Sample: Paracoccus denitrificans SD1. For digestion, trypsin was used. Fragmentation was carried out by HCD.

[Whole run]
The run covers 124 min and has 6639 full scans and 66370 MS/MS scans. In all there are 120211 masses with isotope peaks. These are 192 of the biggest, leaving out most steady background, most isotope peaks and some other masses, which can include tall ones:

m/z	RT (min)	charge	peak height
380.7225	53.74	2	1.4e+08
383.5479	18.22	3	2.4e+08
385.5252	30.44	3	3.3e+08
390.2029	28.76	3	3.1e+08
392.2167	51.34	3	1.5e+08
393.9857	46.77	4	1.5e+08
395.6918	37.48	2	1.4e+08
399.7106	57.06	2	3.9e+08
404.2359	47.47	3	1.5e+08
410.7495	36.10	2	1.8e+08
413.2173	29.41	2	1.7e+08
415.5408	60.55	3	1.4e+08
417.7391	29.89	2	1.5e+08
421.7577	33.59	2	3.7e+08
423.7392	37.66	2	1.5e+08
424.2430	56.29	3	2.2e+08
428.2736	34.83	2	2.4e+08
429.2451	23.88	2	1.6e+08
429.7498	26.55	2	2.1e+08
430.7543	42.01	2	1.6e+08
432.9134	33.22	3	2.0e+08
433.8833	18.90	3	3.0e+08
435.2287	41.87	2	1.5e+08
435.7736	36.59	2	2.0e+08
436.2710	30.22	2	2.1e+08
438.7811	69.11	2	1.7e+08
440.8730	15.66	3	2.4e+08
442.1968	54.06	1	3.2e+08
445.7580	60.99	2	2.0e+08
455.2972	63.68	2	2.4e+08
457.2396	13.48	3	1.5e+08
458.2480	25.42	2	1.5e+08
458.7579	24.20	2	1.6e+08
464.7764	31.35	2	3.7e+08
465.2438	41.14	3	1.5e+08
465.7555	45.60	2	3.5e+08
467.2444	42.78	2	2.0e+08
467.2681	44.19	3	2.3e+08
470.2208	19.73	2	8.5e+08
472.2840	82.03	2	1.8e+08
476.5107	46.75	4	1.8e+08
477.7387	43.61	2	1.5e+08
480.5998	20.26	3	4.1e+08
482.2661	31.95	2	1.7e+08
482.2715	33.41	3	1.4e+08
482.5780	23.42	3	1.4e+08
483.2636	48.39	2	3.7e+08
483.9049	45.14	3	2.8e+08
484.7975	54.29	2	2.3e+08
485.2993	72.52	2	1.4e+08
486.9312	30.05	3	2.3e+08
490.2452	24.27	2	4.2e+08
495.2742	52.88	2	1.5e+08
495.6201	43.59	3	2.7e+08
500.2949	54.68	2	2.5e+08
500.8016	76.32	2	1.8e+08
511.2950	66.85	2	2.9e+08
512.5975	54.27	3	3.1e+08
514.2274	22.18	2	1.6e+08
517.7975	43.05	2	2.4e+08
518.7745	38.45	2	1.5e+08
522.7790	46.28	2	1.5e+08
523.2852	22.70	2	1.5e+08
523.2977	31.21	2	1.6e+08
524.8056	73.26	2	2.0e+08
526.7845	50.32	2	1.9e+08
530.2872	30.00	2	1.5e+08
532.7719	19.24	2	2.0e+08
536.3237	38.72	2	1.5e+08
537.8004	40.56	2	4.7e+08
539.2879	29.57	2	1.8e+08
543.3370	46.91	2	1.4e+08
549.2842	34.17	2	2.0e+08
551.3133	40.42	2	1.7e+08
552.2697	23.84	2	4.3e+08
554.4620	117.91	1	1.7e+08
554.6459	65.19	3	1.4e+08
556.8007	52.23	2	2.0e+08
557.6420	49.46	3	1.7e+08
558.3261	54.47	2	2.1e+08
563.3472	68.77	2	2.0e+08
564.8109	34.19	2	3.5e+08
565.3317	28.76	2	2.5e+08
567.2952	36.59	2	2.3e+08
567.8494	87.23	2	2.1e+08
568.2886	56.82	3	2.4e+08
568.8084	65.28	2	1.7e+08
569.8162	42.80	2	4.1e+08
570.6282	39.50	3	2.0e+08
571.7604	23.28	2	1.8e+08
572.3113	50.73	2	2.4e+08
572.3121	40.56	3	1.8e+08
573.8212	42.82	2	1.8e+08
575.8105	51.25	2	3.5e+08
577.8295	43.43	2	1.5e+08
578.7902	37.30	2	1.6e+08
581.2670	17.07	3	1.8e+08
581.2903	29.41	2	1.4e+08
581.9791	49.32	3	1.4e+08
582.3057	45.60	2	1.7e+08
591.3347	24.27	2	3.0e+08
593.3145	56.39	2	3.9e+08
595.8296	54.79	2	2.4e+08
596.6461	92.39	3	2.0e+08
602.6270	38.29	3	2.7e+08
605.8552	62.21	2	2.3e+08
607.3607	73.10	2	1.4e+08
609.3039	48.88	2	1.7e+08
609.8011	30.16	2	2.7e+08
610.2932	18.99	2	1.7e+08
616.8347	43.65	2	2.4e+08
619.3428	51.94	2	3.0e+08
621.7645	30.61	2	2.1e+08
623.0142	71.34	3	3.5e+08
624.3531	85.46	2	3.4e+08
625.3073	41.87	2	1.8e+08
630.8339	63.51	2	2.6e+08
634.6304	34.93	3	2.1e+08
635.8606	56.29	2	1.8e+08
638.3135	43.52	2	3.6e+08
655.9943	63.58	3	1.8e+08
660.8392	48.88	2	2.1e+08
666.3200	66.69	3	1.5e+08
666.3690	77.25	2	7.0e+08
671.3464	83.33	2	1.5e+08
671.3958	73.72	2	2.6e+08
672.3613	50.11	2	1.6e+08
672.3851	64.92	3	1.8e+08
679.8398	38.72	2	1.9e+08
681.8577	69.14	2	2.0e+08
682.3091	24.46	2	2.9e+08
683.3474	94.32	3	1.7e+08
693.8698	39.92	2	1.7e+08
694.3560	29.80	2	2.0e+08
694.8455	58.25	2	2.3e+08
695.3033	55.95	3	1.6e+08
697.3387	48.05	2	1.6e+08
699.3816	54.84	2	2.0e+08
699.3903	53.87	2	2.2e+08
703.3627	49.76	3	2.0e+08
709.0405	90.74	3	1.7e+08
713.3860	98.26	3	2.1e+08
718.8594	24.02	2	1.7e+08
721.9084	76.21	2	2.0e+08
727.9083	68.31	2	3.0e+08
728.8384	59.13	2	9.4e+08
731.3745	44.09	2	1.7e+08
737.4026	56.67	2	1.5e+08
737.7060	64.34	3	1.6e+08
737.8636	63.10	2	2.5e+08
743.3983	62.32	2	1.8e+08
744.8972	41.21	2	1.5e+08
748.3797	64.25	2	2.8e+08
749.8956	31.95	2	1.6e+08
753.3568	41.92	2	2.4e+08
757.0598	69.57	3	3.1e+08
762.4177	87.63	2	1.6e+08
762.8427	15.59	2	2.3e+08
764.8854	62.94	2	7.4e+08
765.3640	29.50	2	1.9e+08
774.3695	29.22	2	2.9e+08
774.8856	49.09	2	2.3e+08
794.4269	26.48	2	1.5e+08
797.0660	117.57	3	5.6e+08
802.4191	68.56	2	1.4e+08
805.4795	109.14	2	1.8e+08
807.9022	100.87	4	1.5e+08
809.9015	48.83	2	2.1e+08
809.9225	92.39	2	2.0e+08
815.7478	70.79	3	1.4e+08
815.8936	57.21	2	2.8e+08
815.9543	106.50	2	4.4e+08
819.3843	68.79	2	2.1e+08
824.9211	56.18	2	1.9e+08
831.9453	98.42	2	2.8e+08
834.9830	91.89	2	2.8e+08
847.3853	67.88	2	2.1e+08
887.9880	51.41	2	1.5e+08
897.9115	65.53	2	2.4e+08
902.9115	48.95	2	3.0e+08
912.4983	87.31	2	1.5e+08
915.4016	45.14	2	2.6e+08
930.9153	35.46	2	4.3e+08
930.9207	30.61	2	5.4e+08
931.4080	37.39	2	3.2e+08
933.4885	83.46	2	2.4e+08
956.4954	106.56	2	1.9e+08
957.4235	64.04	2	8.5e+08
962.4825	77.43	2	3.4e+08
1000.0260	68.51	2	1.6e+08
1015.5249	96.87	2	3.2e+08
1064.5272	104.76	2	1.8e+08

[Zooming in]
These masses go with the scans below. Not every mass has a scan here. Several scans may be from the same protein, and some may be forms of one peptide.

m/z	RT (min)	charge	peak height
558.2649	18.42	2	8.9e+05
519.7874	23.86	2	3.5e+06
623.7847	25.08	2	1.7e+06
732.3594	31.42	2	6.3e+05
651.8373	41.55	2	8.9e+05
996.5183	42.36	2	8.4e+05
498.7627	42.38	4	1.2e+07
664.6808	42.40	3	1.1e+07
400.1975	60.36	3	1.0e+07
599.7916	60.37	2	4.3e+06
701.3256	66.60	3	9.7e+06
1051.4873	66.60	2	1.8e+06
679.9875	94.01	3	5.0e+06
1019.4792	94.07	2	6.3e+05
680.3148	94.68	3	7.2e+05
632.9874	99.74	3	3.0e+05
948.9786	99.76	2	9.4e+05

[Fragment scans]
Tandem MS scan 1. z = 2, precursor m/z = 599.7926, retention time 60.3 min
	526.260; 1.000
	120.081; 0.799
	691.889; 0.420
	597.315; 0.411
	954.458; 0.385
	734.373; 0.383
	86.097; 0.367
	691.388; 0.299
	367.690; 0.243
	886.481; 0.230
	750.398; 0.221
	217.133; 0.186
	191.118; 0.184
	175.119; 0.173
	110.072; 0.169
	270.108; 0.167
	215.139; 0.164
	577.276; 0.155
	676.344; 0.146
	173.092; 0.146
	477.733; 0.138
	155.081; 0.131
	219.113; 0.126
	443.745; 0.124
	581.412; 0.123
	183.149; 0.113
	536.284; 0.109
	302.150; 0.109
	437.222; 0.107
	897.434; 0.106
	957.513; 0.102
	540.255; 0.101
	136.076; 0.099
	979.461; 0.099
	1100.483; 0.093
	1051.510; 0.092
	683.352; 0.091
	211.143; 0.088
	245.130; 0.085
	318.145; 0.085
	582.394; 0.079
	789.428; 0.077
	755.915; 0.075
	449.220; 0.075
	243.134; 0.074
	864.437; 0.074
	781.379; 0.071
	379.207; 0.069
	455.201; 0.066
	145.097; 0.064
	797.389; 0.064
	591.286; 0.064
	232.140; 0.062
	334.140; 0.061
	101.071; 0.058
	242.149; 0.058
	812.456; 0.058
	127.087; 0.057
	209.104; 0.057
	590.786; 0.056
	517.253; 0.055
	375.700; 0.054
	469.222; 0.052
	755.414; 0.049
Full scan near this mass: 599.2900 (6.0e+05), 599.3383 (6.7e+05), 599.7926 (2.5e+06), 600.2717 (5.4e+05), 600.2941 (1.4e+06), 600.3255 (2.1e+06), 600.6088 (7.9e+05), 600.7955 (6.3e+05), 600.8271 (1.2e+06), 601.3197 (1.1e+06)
What each peak is:
110.07	immonium H
120.08	immonium F
127.09	int(PG-CO)
136.08	immonium Y
155.08	int(PG)
175.12	y1
191.12	int(AF-CO)
209.10	int(HA)
217.13	a2
219.11	int(AF)
232.14	y2
245.13	b2
302.15	b3
318.15	int(PGY)
367.69	y6 2+
379.21	y3
449.22	y7 2+
455.20	int(PGYH)
469.22	y8-NH3 2+
477.73	y8 2+
526.26	y9 2+
590.79	prec-H2O 2+
591.29	prec-NH3 2+
597.32	y5
734.37	y6
897.43	y7
954.46	y8
1051.51	y9
ID: FPGYHAFFGR, probability 0.99
Source protein: Aminotransferase (Pden_3984, A1B956)

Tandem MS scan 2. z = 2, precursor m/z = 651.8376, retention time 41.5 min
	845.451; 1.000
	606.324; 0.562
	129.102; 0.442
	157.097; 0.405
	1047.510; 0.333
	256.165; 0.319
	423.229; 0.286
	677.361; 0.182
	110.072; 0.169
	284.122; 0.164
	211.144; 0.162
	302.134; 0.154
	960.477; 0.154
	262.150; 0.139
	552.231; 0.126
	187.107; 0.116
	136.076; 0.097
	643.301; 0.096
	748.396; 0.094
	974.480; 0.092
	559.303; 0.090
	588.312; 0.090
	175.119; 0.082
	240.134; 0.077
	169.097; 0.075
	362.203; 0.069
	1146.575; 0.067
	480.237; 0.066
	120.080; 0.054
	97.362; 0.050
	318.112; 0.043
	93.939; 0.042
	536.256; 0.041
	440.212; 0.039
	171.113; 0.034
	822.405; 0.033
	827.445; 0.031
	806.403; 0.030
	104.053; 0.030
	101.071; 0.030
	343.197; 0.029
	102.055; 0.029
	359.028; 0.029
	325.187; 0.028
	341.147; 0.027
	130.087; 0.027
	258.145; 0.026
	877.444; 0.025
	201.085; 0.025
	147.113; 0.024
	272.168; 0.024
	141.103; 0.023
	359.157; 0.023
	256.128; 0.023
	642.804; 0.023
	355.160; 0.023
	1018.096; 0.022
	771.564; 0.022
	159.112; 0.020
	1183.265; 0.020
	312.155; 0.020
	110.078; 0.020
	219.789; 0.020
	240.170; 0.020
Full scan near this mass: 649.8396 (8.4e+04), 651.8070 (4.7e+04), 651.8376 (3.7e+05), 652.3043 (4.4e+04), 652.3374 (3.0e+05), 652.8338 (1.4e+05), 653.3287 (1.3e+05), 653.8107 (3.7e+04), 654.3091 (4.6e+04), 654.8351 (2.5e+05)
What each peak is:
120.08	immonium F
129.10	a2
130.09	y1-NH3
141.10	int(PA-CO)
147.11	y1
157.10	b2
159.11	int(VS-CO)
169.10	int(PA)
187.11	int(VS)
240.13	int(PAA)
256.17	b3
284.12	int(DPA)
302.13	int(VSD)
325.19	b4-H2O
343.20	b4
355.16	int(DPAA)
362.20	y4
423.23	y9 2+
440.21	b5-H2O
588.31	y6-H2O
606.32	y6
677.36	y7
748.40	y8
827.45	y9-H2O
845.45	y9
960.48	y10
1047.51	y11
1146.58	y12
ID: GVVSDPAAPFGGTK, probability 0.99
Source protein: Succinate semialdehyde dehydrogenase (Pden_0243, A1AYL3)

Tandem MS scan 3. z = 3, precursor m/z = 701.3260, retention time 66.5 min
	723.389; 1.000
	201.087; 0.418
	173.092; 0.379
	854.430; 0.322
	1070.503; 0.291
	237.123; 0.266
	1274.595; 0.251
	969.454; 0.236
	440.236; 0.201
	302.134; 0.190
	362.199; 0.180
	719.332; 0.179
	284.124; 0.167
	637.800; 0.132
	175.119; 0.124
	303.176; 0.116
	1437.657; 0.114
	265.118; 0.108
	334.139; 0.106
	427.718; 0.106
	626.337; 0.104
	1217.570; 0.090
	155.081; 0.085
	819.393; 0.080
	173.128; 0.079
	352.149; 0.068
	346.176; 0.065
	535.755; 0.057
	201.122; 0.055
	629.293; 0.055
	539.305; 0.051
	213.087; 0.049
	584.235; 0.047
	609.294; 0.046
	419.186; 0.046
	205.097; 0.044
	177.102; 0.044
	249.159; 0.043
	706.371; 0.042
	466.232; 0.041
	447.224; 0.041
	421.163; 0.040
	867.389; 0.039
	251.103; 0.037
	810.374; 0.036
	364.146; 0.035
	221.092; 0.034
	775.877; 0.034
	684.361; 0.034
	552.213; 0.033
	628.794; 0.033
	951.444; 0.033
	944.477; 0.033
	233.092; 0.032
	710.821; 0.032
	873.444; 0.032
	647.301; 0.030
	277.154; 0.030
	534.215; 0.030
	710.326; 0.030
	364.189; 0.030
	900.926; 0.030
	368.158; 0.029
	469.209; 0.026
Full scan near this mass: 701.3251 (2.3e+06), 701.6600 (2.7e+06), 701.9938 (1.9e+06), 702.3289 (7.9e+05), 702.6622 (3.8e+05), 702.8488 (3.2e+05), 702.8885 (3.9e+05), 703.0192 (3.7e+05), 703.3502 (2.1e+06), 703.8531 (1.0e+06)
What each peak is:
173.09	a2
173.13	int(SL-CO)
175.12	y1
177.10	int(GF-CO)
201.09	b2
201.12	int(SL)
205.10	int(GF)
221.09	int(YG)
233.09	int(YS-H2O)
237.12	int(TY-CO)
249.16	int(LY-CO)
251.10	int(YS)
265.12	int(TY)
277.15	int(LY)
284.12	b3-H2O
302.13	b3
303.18	y2
334.14	int(TYS-H2O)
346.18	int(YSL-H2O)
352.15	int(TYS)
362.20	y6 2+
364.19	int(YSL)
368.16	int(YGF)
427.72	y7 2+
440.24	y3
469.21	int(YGFT)
534.22	b5-H2O
535.76	y9 2+
539.31	y4
609.29	y10 2+
626.34	y5
628.79	y11-H2O 2+
629.29	y11-NH3 2+
637.80	y11 2+
647.30	b6-H2O
710.33	y12-H2O 2+
710.82	y12-NH3 2+
719.33	y12 2+
723.39	y6
775.88	y13 2+
810.37	b7-H2O
819.39	y14 2+
854.43	y7
867.39	b8-H2O
900.93	y15 2+
951.44	y16 2+
969.45	y8
1070.50	y9
1217.57	y10
1274.60	y11
1437.66	y12
ID: AETYSLYGFTDMPSVHQR, probability 0.99
Source protein: Aminotransferase (Pden_3984, A1B956)

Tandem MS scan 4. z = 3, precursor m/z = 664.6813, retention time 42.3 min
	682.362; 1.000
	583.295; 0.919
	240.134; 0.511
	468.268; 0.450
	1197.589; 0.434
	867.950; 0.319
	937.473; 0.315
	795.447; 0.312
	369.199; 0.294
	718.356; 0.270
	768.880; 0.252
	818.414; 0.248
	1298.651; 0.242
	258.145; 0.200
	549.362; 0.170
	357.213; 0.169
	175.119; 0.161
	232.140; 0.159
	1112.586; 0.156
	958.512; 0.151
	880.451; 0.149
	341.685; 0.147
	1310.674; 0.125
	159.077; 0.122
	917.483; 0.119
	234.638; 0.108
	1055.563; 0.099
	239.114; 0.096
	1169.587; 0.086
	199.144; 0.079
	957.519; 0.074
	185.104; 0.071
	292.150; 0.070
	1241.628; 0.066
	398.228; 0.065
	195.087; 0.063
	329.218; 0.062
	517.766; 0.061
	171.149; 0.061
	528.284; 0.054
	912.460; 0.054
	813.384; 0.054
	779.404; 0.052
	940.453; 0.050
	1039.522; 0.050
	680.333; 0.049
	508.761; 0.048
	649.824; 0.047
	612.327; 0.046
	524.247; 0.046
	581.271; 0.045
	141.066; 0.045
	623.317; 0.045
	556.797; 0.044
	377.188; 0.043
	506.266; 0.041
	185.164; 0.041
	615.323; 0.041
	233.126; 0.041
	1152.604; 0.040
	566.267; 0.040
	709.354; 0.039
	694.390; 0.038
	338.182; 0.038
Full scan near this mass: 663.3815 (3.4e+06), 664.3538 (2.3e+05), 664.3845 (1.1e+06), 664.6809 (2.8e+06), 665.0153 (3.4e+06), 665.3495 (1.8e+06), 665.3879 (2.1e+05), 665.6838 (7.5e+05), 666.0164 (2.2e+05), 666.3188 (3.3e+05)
What each peak is:
141.07	b2-H2O
159.08	b2
171.15	int(VV-CO)
175.12	y1
185.10	y3 2+
195.09	int(HG)
199.14	int(VV)
232.14	y2
234.64	y4 2+
239.11	int(TH)
240.13	b3-H2O
258.15	b3
292.15	y5 2+
329.22	a4
338.18	int(VTH)
341.69	y6 2+
357.21	b4
369.20	y3
398.23	y7 2+
468.27	y4
508.76	b11-H2O 2+
517.77	b11 2+
528.28	y9 2+
556.80	y10 2+
566.27	y5-NH3
583.30	y5
649.82	y12 2+
682.36	y6
694.39	b7
709.35	y13-H2O 2+
718.36	y13 2+
768.88	y14 2+
795.45	y7
818.41	y15 2+
867.95	y16 2+
880.45	b9
917.48	y17 2+
937.47	b10
958.51	y8
1055.56	y9
1112.59	y10
1197.59	b12
1241.63	y11
1298.65	y12
1310.67	b13
ID: GTVVVTHGEGPYIVDVHGR, probability 0.99
Source protein: Aminotransferase (Pden_3984, A1B956)

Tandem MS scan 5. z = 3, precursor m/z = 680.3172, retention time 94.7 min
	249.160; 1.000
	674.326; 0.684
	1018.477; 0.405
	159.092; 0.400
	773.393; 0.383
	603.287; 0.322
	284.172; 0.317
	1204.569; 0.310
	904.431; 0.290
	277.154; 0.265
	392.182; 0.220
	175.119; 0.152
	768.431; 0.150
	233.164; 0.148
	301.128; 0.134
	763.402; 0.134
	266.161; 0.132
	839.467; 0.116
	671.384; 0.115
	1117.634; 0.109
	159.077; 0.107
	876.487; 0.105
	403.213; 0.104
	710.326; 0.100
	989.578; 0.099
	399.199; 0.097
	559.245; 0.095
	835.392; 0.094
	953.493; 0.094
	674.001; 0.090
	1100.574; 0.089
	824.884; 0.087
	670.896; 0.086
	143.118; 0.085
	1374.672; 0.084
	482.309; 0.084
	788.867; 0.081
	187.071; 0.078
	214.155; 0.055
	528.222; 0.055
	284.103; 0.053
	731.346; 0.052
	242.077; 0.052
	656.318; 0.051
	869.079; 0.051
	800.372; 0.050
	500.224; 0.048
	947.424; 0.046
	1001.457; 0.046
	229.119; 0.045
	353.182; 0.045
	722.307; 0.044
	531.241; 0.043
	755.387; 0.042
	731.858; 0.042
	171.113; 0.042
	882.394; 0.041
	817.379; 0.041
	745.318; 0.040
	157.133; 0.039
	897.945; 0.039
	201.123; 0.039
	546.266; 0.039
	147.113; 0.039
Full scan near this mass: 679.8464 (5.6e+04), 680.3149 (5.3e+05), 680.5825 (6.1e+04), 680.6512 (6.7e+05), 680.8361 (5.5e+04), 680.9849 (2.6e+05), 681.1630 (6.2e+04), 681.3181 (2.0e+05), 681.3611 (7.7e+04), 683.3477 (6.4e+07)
What each peak is:
143.12	int(GL-CO)
147.11	y1
159.08	int(DA-CO)
159.09	immonium W
171.11	int(GL)
187.07	int(DA)
201.12	int(LD-CO)
229.12	int(LD)
249.16	a2
266.16	y2-H2O
277.15	b2
284.17	y2
301.13	int(WN)
392.18	b3
399.20	y3
531.24	int(WNMV)
546.27	y4
603.29	y5
656.32	y6-H2O
674.33	y6
722.31	b7
731.35	y13 2+
755.39	y7-H2O
773.39	y7
788.87	y14 2+
817.38	b8-H2O
835.39	b8
904.43	y8
1001.46	y9-NH3
1018.48	y9
1204.57	y10
1374.67	y12
ID: YLDAN[Deamidated]SGLWNMVAGFDHK, probability 0.98
Source protein: Aminotransferase (Pden_3984, A1B956)

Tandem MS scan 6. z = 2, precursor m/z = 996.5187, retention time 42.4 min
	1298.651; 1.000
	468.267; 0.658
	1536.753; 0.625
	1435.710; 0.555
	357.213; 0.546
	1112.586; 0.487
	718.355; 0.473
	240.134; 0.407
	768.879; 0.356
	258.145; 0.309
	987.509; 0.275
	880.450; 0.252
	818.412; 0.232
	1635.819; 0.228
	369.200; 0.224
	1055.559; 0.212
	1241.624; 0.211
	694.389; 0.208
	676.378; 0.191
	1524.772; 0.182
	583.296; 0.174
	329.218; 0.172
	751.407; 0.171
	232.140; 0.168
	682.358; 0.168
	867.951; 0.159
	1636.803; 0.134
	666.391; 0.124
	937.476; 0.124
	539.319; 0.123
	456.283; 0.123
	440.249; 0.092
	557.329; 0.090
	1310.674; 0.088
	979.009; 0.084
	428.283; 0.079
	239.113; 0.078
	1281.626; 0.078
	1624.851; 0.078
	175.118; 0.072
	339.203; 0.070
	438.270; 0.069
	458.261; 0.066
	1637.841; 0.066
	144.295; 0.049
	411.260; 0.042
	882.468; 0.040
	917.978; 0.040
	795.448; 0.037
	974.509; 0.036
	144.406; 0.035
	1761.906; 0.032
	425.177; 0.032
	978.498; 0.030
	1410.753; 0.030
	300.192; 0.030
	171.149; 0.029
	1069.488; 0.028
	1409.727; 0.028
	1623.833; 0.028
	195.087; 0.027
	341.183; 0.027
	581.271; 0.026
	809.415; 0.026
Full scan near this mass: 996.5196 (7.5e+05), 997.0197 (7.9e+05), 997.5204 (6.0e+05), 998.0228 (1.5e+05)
The same neutral mass as scan 4, in a different charge state and at about the same time. Shared peaks include that scan's y9, y10, y11, y12, y13 2+, y14 2+, y15 2+ and y16 2+.
What each peak is:
175.12	y1
195.09	int(HG)
232.14	y2
239.11	int(TH)
240.13	b3-H2O
258.15	b3
300.19	int(TVV)
329.22	a4
339.20	b4-H2O
357.21	b4
369.20	y3
425.18	int(THGE)
428.28	a5
438.27	b5-H2O
456.28	b5
468.27	y4
539.32	b6-H2O
557.33	b6
583.30	y5
666.39	a7
676.38	b7-H2O
682.36	y6
694.39	b7
718.36	y13 2+
751.41	b8
768.88	y14 2+
795.45	y7
809.42	y15-H2O 2+
818.41	y15 2+
867.95	y16 2+
880.45	b9
937.48	b10
987.51	prec-H2O 2+
1055.56	y9
1112.59	y10
1241.62	y11
1281.63	y12-NH3
1298.65	y12
1310.67	b13
1409.73	b14
1435.71	y13
1524.77	b15
1536.75	y14
1623.83	b16
1635.82	y15
ID: GTVVVTHGEGPYIVDVHGR, probability 0.99
Source protein: Aminotransferase (Pden_3984, A1B956)

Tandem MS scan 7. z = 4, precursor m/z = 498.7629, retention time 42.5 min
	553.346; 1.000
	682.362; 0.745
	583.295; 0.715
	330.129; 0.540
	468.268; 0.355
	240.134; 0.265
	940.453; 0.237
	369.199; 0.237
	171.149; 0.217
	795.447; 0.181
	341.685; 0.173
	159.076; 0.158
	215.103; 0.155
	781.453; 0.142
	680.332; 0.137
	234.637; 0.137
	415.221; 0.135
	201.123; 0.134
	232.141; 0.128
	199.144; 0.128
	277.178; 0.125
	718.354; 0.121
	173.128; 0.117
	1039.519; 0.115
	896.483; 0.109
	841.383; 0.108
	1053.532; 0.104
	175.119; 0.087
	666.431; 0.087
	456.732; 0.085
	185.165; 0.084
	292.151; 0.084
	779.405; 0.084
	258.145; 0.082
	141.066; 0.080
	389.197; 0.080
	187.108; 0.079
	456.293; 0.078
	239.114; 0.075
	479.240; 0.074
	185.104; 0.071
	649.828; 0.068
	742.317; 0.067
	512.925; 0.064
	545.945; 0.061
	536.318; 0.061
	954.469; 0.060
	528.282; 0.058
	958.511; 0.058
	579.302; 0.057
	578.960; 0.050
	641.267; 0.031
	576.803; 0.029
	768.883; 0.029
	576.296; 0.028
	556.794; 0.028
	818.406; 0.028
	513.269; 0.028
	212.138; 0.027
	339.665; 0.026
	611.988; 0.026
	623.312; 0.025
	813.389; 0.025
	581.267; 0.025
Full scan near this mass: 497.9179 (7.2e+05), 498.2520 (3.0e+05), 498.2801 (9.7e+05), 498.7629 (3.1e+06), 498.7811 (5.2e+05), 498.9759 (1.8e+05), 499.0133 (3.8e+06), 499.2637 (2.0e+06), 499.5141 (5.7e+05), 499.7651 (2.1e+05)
Same neutral mass as scan 6, at another charge and at about the same time. The peaks in common include that scan's y2, y3, y4, y5, y6, y7, y13 2+ and y14 2+.
What each peak is:
141.07	b2-H2O
159.08	b2
171.15	int(VV-CO)
173.13	int(TV-CO)
175.12	y1
185.10	y3 2+
199.14	int(VV)
201.12	int(TV)
232.14	y2
234.64	y4 2+
239.11	int(TH)
240.13	b3-H2O
258.15	b3
292.15	y5 2+
341.69	y6 2+
369.20	y3
468.27	y4
479.24	y13 3+
512.93	y14 3+
528.28	y9 2+
545.95	y15 3+
556.79	y10 2+
583.30	y5
611.99	y17 3+
649.83	y12 2+
682.36	y6
718.35	y13 2+
768.88	y14 2+
795.45	y7
958.51	y8
ID: GTVVVTHGEGPYIVDVHGR, probability 0.99
Source protein: Aminotransferase (Pden_3984, A1B956)
Likely interfering peptide: VDDIPPLAR (2+, m/z 498.28): b2 215.10, b3 330.13, y4 456.29, y5 553.35, y6 666.43, y7 781.45, y8 896.48

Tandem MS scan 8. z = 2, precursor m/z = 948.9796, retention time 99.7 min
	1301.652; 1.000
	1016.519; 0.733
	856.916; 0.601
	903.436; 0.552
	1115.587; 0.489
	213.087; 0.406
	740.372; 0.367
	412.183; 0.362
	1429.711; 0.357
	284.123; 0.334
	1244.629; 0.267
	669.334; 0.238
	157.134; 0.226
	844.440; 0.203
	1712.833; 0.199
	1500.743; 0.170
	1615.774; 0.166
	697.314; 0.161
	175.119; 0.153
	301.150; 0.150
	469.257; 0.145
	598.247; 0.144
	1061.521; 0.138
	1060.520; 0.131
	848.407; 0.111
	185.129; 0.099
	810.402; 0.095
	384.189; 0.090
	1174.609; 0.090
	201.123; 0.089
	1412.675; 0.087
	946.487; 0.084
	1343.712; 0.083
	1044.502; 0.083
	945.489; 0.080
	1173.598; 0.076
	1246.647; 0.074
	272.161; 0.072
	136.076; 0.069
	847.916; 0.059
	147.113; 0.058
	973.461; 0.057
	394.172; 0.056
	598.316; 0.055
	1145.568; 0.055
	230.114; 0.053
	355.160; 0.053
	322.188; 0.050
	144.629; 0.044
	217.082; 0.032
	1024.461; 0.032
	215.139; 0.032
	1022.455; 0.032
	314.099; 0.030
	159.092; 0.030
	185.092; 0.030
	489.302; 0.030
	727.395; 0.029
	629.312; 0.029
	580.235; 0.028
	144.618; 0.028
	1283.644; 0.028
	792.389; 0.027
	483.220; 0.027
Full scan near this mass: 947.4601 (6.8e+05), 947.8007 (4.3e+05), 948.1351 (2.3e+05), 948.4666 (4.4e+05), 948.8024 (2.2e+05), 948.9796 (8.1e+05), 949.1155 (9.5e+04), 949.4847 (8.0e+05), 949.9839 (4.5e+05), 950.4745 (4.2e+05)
What each peak is:
136.08	immonium Y
157.13	a2
175.12	y1
185.09	int(PD-CO)
185.13	b2
213.09	int(PD)
284.12	int(PDA)
322.19	y2
412.18	int(PDAQ)
469.26	y3
598.25	int(PDAQGE)
669.33	y5
740.37	y6
847.92	y15-H2O 2+
848.41	y15-NH3 2+
856.92	y15 2+
903.44	y7
1016.52	y8
1115.59	y9
1244.63	y10
1283.64	y11-H2O
1301.65	y11
1412.68	y12-NH3
1429.71	y12
1500.74	y13
1615.77	y14
1712.83	y15
ID: ALPDAQGEVLYAAEFFR, probability 0.99
Source protein: Succinate semialdehyde dehydrogenase (Pden_0243, A1AYL3)

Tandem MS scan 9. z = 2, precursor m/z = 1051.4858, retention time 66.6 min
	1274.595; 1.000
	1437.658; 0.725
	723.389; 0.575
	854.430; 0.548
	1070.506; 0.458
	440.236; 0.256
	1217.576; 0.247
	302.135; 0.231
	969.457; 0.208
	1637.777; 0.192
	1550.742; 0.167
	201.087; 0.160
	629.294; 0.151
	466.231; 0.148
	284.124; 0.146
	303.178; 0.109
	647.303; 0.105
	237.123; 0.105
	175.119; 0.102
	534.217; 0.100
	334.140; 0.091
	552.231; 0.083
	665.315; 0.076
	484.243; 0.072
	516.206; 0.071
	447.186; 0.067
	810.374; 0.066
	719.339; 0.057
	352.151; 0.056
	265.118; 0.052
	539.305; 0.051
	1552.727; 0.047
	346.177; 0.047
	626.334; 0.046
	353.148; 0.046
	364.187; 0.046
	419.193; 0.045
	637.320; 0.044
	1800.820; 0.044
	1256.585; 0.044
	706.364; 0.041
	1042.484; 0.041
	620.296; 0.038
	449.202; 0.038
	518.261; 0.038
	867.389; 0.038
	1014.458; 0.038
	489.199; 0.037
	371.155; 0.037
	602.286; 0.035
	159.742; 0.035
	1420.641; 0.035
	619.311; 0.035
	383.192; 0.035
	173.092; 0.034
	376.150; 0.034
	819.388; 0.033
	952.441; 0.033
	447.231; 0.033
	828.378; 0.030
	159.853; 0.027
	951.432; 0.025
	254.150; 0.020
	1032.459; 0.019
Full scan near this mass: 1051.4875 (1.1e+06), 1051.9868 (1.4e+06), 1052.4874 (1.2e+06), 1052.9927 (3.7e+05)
The same neutral mass as scan 3, in a different charge state and at about the same time. Recurring here: that scan's y7, y8, y9, y10, y11, y12, y12 2+ and y14 2+.
What each peak is:
173.09	a2
175.12	y1
201.09	b2
237.12	int(TY-CO)
265.12	int(TY)
284.12	b3-H2O
302.14	b3
303.18	y2
334.14	int(TYS-H2O)
346.18	int(YSL-H2O)
352.15	int(TYS)
364.19	int(YSL)
440.24	y3
447.19	b4-H2O
534.22	b5-H2O
539.31	y4
552.23	b5
626.33	y5
629.29	y11-NH3 2+
637.32	a6
647.30	b6-H2O
665.32	b6
706.36	y6-NH3
719.34	y12 2+
723.39	y6
810.37	b7-H2O
819.39	y14 2+
828.38	b7
854.43	y7
867.39	b8-H2O
969.46	y8
1014.46	b9-H2O
1032.46	b9
1042.48	prec-H2O 2+
1070.51	y9
1217.58	y10
1256.59	y11-H2O
1274.60	y11
1420.64	y12-NH3
1437.66	y12
1550.74	y13
1637.78	y14
ID: AETYSLYGFTDMPSVHQR, probability 0.99
Source protein: Aminotransferase (Pden_3984, A1B956)

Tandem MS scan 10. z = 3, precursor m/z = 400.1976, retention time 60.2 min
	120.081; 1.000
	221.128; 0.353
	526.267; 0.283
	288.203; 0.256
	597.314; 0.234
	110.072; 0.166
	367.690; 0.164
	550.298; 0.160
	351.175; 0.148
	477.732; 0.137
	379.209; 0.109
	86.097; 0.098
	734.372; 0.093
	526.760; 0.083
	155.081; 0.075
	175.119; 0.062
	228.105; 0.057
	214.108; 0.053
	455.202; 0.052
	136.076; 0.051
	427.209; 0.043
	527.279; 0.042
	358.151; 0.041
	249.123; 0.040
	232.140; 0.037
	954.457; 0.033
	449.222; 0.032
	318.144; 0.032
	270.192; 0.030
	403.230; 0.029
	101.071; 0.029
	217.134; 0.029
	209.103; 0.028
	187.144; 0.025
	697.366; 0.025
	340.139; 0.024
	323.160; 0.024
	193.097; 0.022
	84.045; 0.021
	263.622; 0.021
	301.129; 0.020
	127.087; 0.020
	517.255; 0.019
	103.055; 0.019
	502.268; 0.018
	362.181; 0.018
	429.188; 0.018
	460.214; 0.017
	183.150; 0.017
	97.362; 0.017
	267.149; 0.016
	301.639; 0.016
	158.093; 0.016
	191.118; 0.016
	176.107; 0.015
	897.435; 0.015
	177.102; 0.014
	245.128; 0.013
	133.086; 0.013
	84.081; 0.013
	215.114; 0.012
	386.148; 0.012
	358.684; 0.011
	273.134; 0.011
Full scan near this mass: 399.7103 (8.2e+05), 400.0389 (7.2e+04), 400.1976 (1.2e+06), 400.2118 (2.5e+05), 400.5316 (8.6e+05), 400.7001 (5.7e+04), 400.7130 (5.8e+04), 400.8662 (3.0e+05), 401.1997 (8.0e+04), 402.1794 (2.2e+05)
Same neutral mass as scan 1, at another charge and at about the same time. Shared peaks include that scan's y3, y5, y6, y6 2+, y7, y7 2+, y8 and y8 2+.
What each peak is:
110.07	immonium H
120.08	immonium F
127.09	int(PG-CO)
136.08	immonium Y
155.08	int(PG)
158.09	y1-NH3
175.12	y1
209.10	int(HA)
215.11	y2-NH3
217.13	a2
232.14	y2
245.13	b2
273.13	int(YH-CO)
301.13	int(YH)
301.64	b5 2+
318.14	int(PGY)
351.18	y9 3+
358.15	int(GYH)
362.18	y3-NH3
367.69	y6 2+
379.21	y3
429.19	int(GYHA)
449.22	y7 2+
455.20	int(PGYH)
477.73	y8 2+
597.31	y5
734.37	y6
897.44	y7
954.46	y8
ID: FPGYHAFFGR, probability 0.99
Source protein: Aminotransferase (Pden_3984, A1B956)

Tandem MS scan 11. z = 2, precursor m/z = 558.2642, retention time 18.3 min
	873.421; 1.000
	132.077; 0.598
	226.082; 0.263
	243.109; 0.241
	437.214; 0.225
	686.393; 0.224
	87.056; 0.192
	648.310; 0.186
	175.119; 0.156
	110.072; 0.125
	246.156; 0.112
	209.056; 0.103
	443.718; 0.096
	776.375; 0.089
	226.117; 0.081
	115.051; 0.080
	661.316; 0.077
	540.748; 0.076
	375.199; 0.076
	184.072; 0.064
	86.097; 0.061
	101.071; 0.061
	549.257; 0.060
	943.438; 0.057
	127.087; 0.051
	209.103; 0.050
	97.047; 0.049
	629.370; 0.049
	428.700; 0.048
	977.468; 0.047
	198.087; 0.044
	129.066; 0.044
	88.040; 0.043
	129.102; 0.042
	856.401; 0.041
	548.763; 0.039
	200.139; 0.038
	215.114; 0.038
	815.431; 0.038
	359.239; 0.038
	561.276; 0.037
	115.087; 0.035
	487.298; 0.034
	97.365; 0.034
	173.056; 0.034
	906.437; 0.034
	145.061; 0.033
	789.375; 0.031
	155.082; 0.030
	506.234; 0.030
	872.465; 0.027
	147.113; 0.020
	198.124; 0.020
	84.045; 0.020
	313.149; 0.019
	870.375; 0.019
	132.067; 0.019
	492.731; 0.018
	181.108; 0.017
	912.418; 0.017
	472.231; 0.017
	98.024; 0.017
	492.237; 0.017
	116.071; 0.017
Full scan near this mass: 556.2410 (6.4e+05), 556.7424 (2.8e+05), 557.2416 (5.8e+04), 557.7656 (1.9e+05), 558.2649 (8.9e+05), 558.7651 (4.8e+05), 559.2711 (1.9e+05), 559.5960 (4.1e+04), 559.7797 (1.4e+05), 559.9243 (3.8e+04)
What each peak is:
84.05	immonium E-H2O
87.06	a1
101.07	immonium Q
175.12	y1
198.12	int(QP-CO)
215.11	a2
226.08	b2-NH3
226.12	int(QP)
243.11	b2
246.16	y2
313.15	int(PQS)
375.20	y3
428.70	y7-NH3 2+
437.21	y7 2+
492.24	y8-H2O 2+
492.73	y8-NH3 2+
549.26	prec-H2O 2+
561.28	y4
648.31	y5
776.38	y6
856.40	y7-NH3
870.38	b7
873.42	y7
ID: NQPQSWEAR, probability 0.99
Source protein: Aminotransferase (Pden_3984, A1B956)

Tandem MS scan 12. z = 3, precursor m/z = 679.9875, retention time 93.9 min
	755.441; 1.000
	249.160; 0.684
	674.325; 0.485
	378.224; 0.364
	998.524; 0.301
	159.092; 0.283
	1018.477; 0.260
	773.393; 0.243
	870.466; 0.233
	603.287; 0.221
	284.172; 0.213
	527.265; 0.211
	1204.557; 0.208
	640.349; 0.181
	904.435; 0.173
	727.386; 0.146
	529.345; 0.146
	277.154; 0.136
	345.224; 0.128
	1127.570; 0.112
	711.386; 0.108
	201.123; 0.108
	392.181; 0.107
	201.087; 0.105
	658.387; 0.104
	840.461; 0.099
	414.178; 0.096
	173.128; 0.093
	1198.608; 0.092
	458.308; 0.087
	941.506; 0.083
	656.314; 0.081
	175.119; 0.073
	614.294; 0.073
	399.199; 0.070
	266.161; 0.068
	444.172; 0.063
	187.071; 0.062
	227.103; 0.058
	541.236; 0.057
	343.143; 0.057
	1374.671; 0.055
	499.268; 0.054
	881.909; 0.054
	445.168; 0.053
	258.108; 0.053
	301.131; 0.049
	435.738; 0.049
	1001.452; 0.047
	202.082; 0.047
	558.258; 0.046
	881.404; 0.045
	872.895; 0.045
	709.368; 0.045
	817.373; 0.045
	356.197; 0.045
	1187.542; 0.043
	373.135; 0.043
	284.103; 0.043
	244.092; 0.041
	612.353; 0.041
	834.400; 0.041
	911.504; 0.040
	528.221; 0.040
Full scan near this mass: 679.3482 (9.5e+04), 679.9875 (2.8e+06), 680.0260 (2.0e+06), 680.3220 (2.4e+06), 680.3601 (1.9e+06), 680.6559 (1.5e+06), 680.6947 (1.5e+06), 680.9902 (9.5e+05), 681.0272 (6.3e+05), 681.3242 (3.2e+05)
Against scan 5, the neutral mass is about 0.99 Da lighter. Recurring here: that scan's y3, y5, y6, y7, y8, y9, y10 and y12. Moved by the same mass: scan 5's b8 to 834.40.
What each peak is:
159.09	immonium W
187.07	int(DA)
202.08	int(NS)
249.16	a2
266.16	y2-H2O
277.15	b2
284.17	y2
301.13	int(WN)
392.18	b3
399.20	y3
603.29	y5
656.31	y6-H2O
674.33	y6
773.39	y7
817.37	b8-NH3
834.40	b8
872.90	y16-NH3 2+
881.40	y16 2+
881.91	y16 2+ 13C
904.44	y8
1001.45	y9-NH3
1018.48	y9
1204.56	y10
1374.67	y12
ID: YLDANSGLWNMVAGFDHK, probability 0.99
Source protein: Aminotransferase (Pden_3984, A1B956)
Likely interfering peptide: LSPGGMALLAEGADPEALGLR (3+, m/z 680.03): y1 175.12, b2 201.12, y3 345.22, y4 458.31, y5 529.35, b7 614.29, y6 658.39, y7 755.44, b9 840.46, y8 870.47, b10 911.50, y9 941.51, y10 998.52, y11 1127.57, y12 1198.61

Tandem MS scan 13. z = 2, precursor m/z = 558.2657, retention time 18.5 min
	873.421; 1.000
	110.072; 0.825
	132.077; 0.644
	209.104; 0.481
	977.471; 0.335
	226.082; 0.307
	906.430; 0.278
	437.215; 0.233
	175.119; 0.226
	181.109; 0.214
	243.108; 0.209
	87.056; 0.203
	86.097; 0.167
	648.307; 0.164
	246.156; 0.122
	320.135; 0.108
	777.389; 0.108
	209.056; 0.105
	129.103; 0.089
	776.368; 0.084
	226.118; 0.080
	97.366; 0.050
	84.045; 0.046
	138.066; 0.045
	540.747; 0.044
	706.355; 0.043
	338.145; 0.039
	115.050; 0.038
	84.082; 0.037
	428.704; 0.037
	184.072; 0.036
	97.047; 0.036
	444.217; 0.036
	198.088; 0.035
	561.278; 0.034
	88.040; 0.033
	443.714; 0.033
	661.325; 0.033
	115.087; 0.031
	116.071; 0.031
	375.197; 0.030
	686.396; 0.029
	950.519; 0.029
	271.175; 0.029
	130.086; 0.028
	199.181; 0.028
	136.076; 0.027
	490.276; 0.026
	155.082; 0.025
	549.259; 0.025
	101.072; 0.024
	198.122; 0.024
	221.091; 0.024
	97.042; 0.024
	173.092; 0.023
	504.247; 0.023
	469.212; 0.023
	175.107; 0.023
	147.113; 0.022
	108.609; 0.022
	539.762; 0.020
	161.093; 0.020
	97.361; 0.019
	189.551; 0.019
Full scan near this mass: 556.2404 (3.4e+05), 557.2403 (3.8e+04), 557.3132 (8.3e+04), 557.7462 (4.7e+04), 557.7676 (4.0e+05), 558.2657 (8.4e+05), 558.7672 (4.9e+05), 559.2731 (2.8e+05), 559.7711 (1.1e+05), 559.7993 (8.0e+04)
Same precursor as scan 11 and at about the same time. Recurring here: scan 11's y1, y2, y3, y4, y5, y6, y7 and y7 2+.
What each peak is:
84.05	immonium E-H2O
87.06	a1
101.07	immonium Q
175.12	y1
226.08	b2-NH3
243.11	b2
246.16	y2
375.20	y3
428.70	y7-NH3 2+
437.22	y7 2+
549.26	prec-H2O 2+
561.28	y4
648.31	y5
776.37	y6
873.42	y7
ID: NQPQSWEAR, probability 0.99
Source protein: Aminotransferase (Pden_3984, A1B956)

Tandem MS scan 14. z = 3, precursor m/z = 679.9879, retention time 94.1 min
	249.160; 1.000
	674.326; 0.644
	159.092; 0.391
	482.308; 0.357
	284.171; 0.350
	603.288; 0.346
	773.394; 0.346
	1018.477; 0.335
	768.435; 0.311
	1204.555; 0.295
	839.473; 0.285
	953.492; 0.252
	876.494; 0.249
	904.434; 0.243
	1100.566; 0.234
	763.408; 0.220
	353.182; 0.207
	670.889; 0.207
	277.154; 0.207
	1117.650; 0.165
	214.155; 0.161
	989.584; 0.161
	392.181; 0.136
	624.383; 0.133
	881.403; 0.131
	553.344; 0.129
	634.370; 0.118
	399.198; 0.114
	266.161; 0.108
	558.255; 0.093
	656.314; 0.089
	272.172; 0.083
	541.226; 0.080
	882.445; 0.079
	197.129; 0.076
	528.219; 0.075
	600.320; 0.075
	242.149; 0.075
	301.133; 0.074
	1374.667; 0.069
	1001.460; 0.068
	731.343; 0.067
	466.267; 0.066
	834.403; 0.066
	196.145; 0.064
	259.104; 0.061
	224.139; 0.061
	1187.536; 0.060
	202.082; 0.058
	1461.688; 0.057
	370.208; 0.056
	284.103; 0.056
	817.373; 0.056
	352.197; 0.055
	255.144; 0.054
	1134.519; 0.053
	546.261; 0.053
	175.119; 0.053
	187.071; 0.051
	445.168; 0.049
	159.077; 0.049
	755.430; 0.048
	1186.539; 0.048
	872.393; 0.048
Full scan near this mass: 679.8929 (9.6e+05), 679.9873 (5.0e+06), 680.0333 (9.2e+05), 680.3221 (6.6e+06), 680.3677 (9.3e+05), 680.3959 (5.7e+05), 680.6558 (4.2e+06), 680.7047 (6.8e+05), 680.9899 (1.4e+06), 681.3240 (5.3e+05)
Same precursor as scan 12 and at about the same time. The peaks in common include that scan's y5, y6, y7, y8, y9, y10, y12 and y16 2+.
What each peak is:
159.08	int(DA-CO)
159.09	immonium W
187.07	int(DA)
202.08	int(NS)
249.16	a2
259.10	int(NSG)
266.16	y2-H2O
277.15	b2
284.17	y2
392.18	b3
399.20	y3
546.26	y4
603.29	y5
656.31	y6-H2O
674.33	y6
731.34	y13 2+
773.39	y7
817.37	b8-NH3
834.40	b8
872.39	y16-H2O 2+
881.40	y16 2+
904.43	y8
1018.48	y9
1134.52	b10
1186.54	y10-H2O
1187.54	y10-NH3
1204.56	y10
1374.67	y12
1461.69	y13
ID: YLDANSGLWNMVAGFDHK, probability 0.99
Source protein: Aminotransferase (Pden_3984, A1B956)

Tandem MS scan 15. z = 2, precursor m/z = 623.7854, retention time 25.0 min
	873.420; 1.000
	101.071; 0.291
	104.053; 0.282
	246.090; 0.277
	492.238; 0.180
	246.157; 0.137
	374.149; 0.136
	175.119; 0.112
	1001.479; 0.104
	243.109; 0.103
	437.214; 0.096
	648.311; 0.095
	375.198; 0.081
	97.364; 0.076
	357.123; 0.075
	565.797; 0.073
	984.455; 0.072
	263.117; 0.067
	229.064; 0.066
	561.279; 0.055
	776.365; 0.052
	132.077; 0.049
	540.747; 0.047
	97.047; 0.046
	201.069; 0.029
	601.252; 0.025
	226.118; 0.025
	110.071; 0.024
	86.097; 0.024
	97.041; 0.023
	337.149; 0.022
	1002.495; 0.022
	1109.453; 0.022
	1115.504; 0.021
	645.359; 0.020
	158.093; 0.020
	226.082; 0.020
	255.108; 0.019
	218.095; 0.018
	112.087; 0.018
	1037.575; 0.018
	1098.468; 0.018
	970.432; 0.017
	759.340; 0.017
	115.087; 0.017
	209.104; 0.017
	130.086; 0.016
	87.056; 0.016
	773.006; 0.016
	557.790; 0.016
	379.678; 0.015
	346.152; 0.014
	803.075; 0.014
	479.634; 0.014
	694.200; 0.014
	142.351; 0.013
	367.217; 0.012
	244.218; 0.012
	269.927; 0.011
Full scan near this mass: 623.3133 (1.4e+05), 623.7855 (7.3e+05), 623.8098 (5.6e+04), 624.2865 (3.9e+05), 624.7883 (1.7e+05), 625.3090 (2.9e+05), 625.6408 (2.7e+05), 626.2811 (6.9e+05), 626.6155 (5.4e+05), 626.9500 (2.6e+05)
Compared with scan 13, this peptide measures about 131.04 Da heavier. Recurring here: that scan's y1, y2, y3, y4, y5, y6, y7 and y7 2+. Shifted by that mass: scan 13's b2 to 374.15 (b3 here).
What each peak is:
87.06	immonium N
101.07	immonium Q
104.05	immonium M
112.09	immonium R-NH3
158.09	y1-NH3
175.12	y1
218.10	a2
226.12	int(QP)
229.06	b2-NH3
243.11	int(NQ)
246.09	b2
246.16	y2
346.15	a3
357.12	b3-NH3
374.15	b3
375.20	y3
379.68	y6-H2O 2+
437.21	y7 2+
492.24	y8-H2O 2+
561.28	y4
648.31	y5
759.34	y6-NH3
776.37	y6
873.42	y7
984.46	y8-NH3
1001.48	y8
ID: MNQPQSWEAR, probability 0.99
Source protein: Aminotransferase (Pden_3984, A1B956)

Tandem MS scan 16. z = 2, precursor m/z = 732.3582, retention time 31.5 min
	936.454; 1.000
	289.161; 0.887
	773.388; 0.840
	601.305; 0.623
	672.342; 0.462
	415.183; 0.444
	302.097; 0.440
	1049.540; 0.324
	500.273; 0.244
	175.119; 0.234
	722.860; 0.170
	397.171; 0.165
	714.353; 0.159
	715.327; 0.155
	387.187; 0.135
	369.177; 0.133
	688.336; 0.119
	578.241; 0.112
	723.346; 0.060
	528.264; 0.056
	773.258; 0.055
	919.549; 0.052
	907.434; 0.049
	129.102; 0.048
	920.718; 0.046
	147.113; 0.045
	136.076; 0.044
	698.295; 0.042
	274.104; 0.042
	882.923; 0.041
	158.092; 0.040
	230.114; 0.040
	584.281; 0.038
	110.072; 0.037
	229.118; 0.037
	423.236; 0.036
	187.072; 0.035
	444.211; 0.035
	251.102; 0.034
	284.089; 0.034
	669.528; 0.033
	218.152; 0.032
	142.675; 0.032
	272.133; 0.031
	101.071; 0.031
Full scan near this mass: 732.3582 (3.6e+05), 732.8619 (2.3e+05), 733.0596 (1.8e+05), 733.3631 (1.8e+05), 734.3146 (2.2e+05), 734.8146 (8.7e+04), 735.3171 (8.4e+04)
What each peak is:
136.08	immonium Y
158.09	y1-NH3
175.12	y1
187.07	int(GE)
229.12	b2
272.13	y2-NH3
284.09	int(N[Deamidated]GE-H2O)
289.16	y2
302.10	int(N[Deamidated]GE)
387.19	a4
397.17	b4-H2O
415.18	b4
500.27	a5
528.26	b5
584.28	y6-NH3
601.31	y6
672.34	y7
723.35	prec-H2O 2+
773.39	y8
936.45	y9
1049.54	y10
ID: LN[Deamidated]GEIYTAPSGANR, probability 0.99
Source protein: Succinate semialdehyde dehydrogenase (Pden_0243, A1AYL3)

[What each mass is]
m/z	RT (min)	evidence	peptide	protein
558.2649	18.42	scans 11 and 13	NQPQSWEAR	Aminotransferase (A1B956)
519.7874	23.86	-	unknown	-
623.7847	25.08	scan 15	MNQPQSWEAR	Aminotransferase (A1B956)
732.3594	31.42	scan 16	LN[Deamidated]GEIYTAPSGANR	Succinate semialdehyde dehydrogenase (A1AYL3)
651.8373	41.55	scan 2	GVVSDPAAPFGGTK	Succinate semialdehyde dehydrogenase (A1AYL3)
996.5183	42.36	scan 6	GTVVVTHGEGPYIVDVHGR	Aminotransferase (A1B956)
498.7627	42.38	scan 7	GTVVVTHGEGPYIVDVHGR	Aminotransferase (A1B956)
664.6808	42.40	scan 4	GTVVVTHGEGPYIVDVHGR	Aminotransferase (A1B956)
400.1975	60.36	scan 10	FPGYHAFFGR	Aminotransferase (A1B956)
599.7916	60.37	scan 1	FPGYHAFFGR	Aminotransferase (A1B956)
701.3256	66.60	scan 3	AETYSLYGFTDMPSVHQR	Aminotransferase (A1B956)
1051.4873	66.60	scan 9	AETYSLYGFTDMPSVHQR	Aminotransferase (A1B956)
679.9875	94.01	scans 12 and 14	YLDANSGLWNMVAGFDHK	Aminotransferase (A1B956)
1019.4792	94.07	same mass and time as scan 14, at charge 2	YLDANSGLWNMVAGFDHK	Aminotransferase (A1B956)
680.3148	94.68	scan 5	YLDAN[Deamidated]SGLWNMVAGFDHK	Aminotransferase (A1B956)
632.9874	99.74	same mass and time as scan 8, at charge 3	ALPDAQGEVLYAAEFFR	Succinate semialdehyde dehydrogenase (A1AYL3)
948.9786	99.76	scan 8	ALPDAQGEVLYAAEFFR	Succinate semialdehyde dehydrogenase (A1AYL3)

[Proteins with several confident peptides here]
- Scans 1, 3, 4, 5, 6, 7, 9, 10, 11, 12, 13, 14 and 15: 6 peptides of Aminotransferase (Pden_3984, A1B956). These scans cover residues 1-47, 49-66 and 79-88 of its 453 residues.
- Scans 2, 8 and 16: 3 peptides of Succinate semialdehyde dehydrogenase (Pden_0243, A1AYL3). These scans cover residues 110-126, 135-148 and 453-466 of its 492 residues.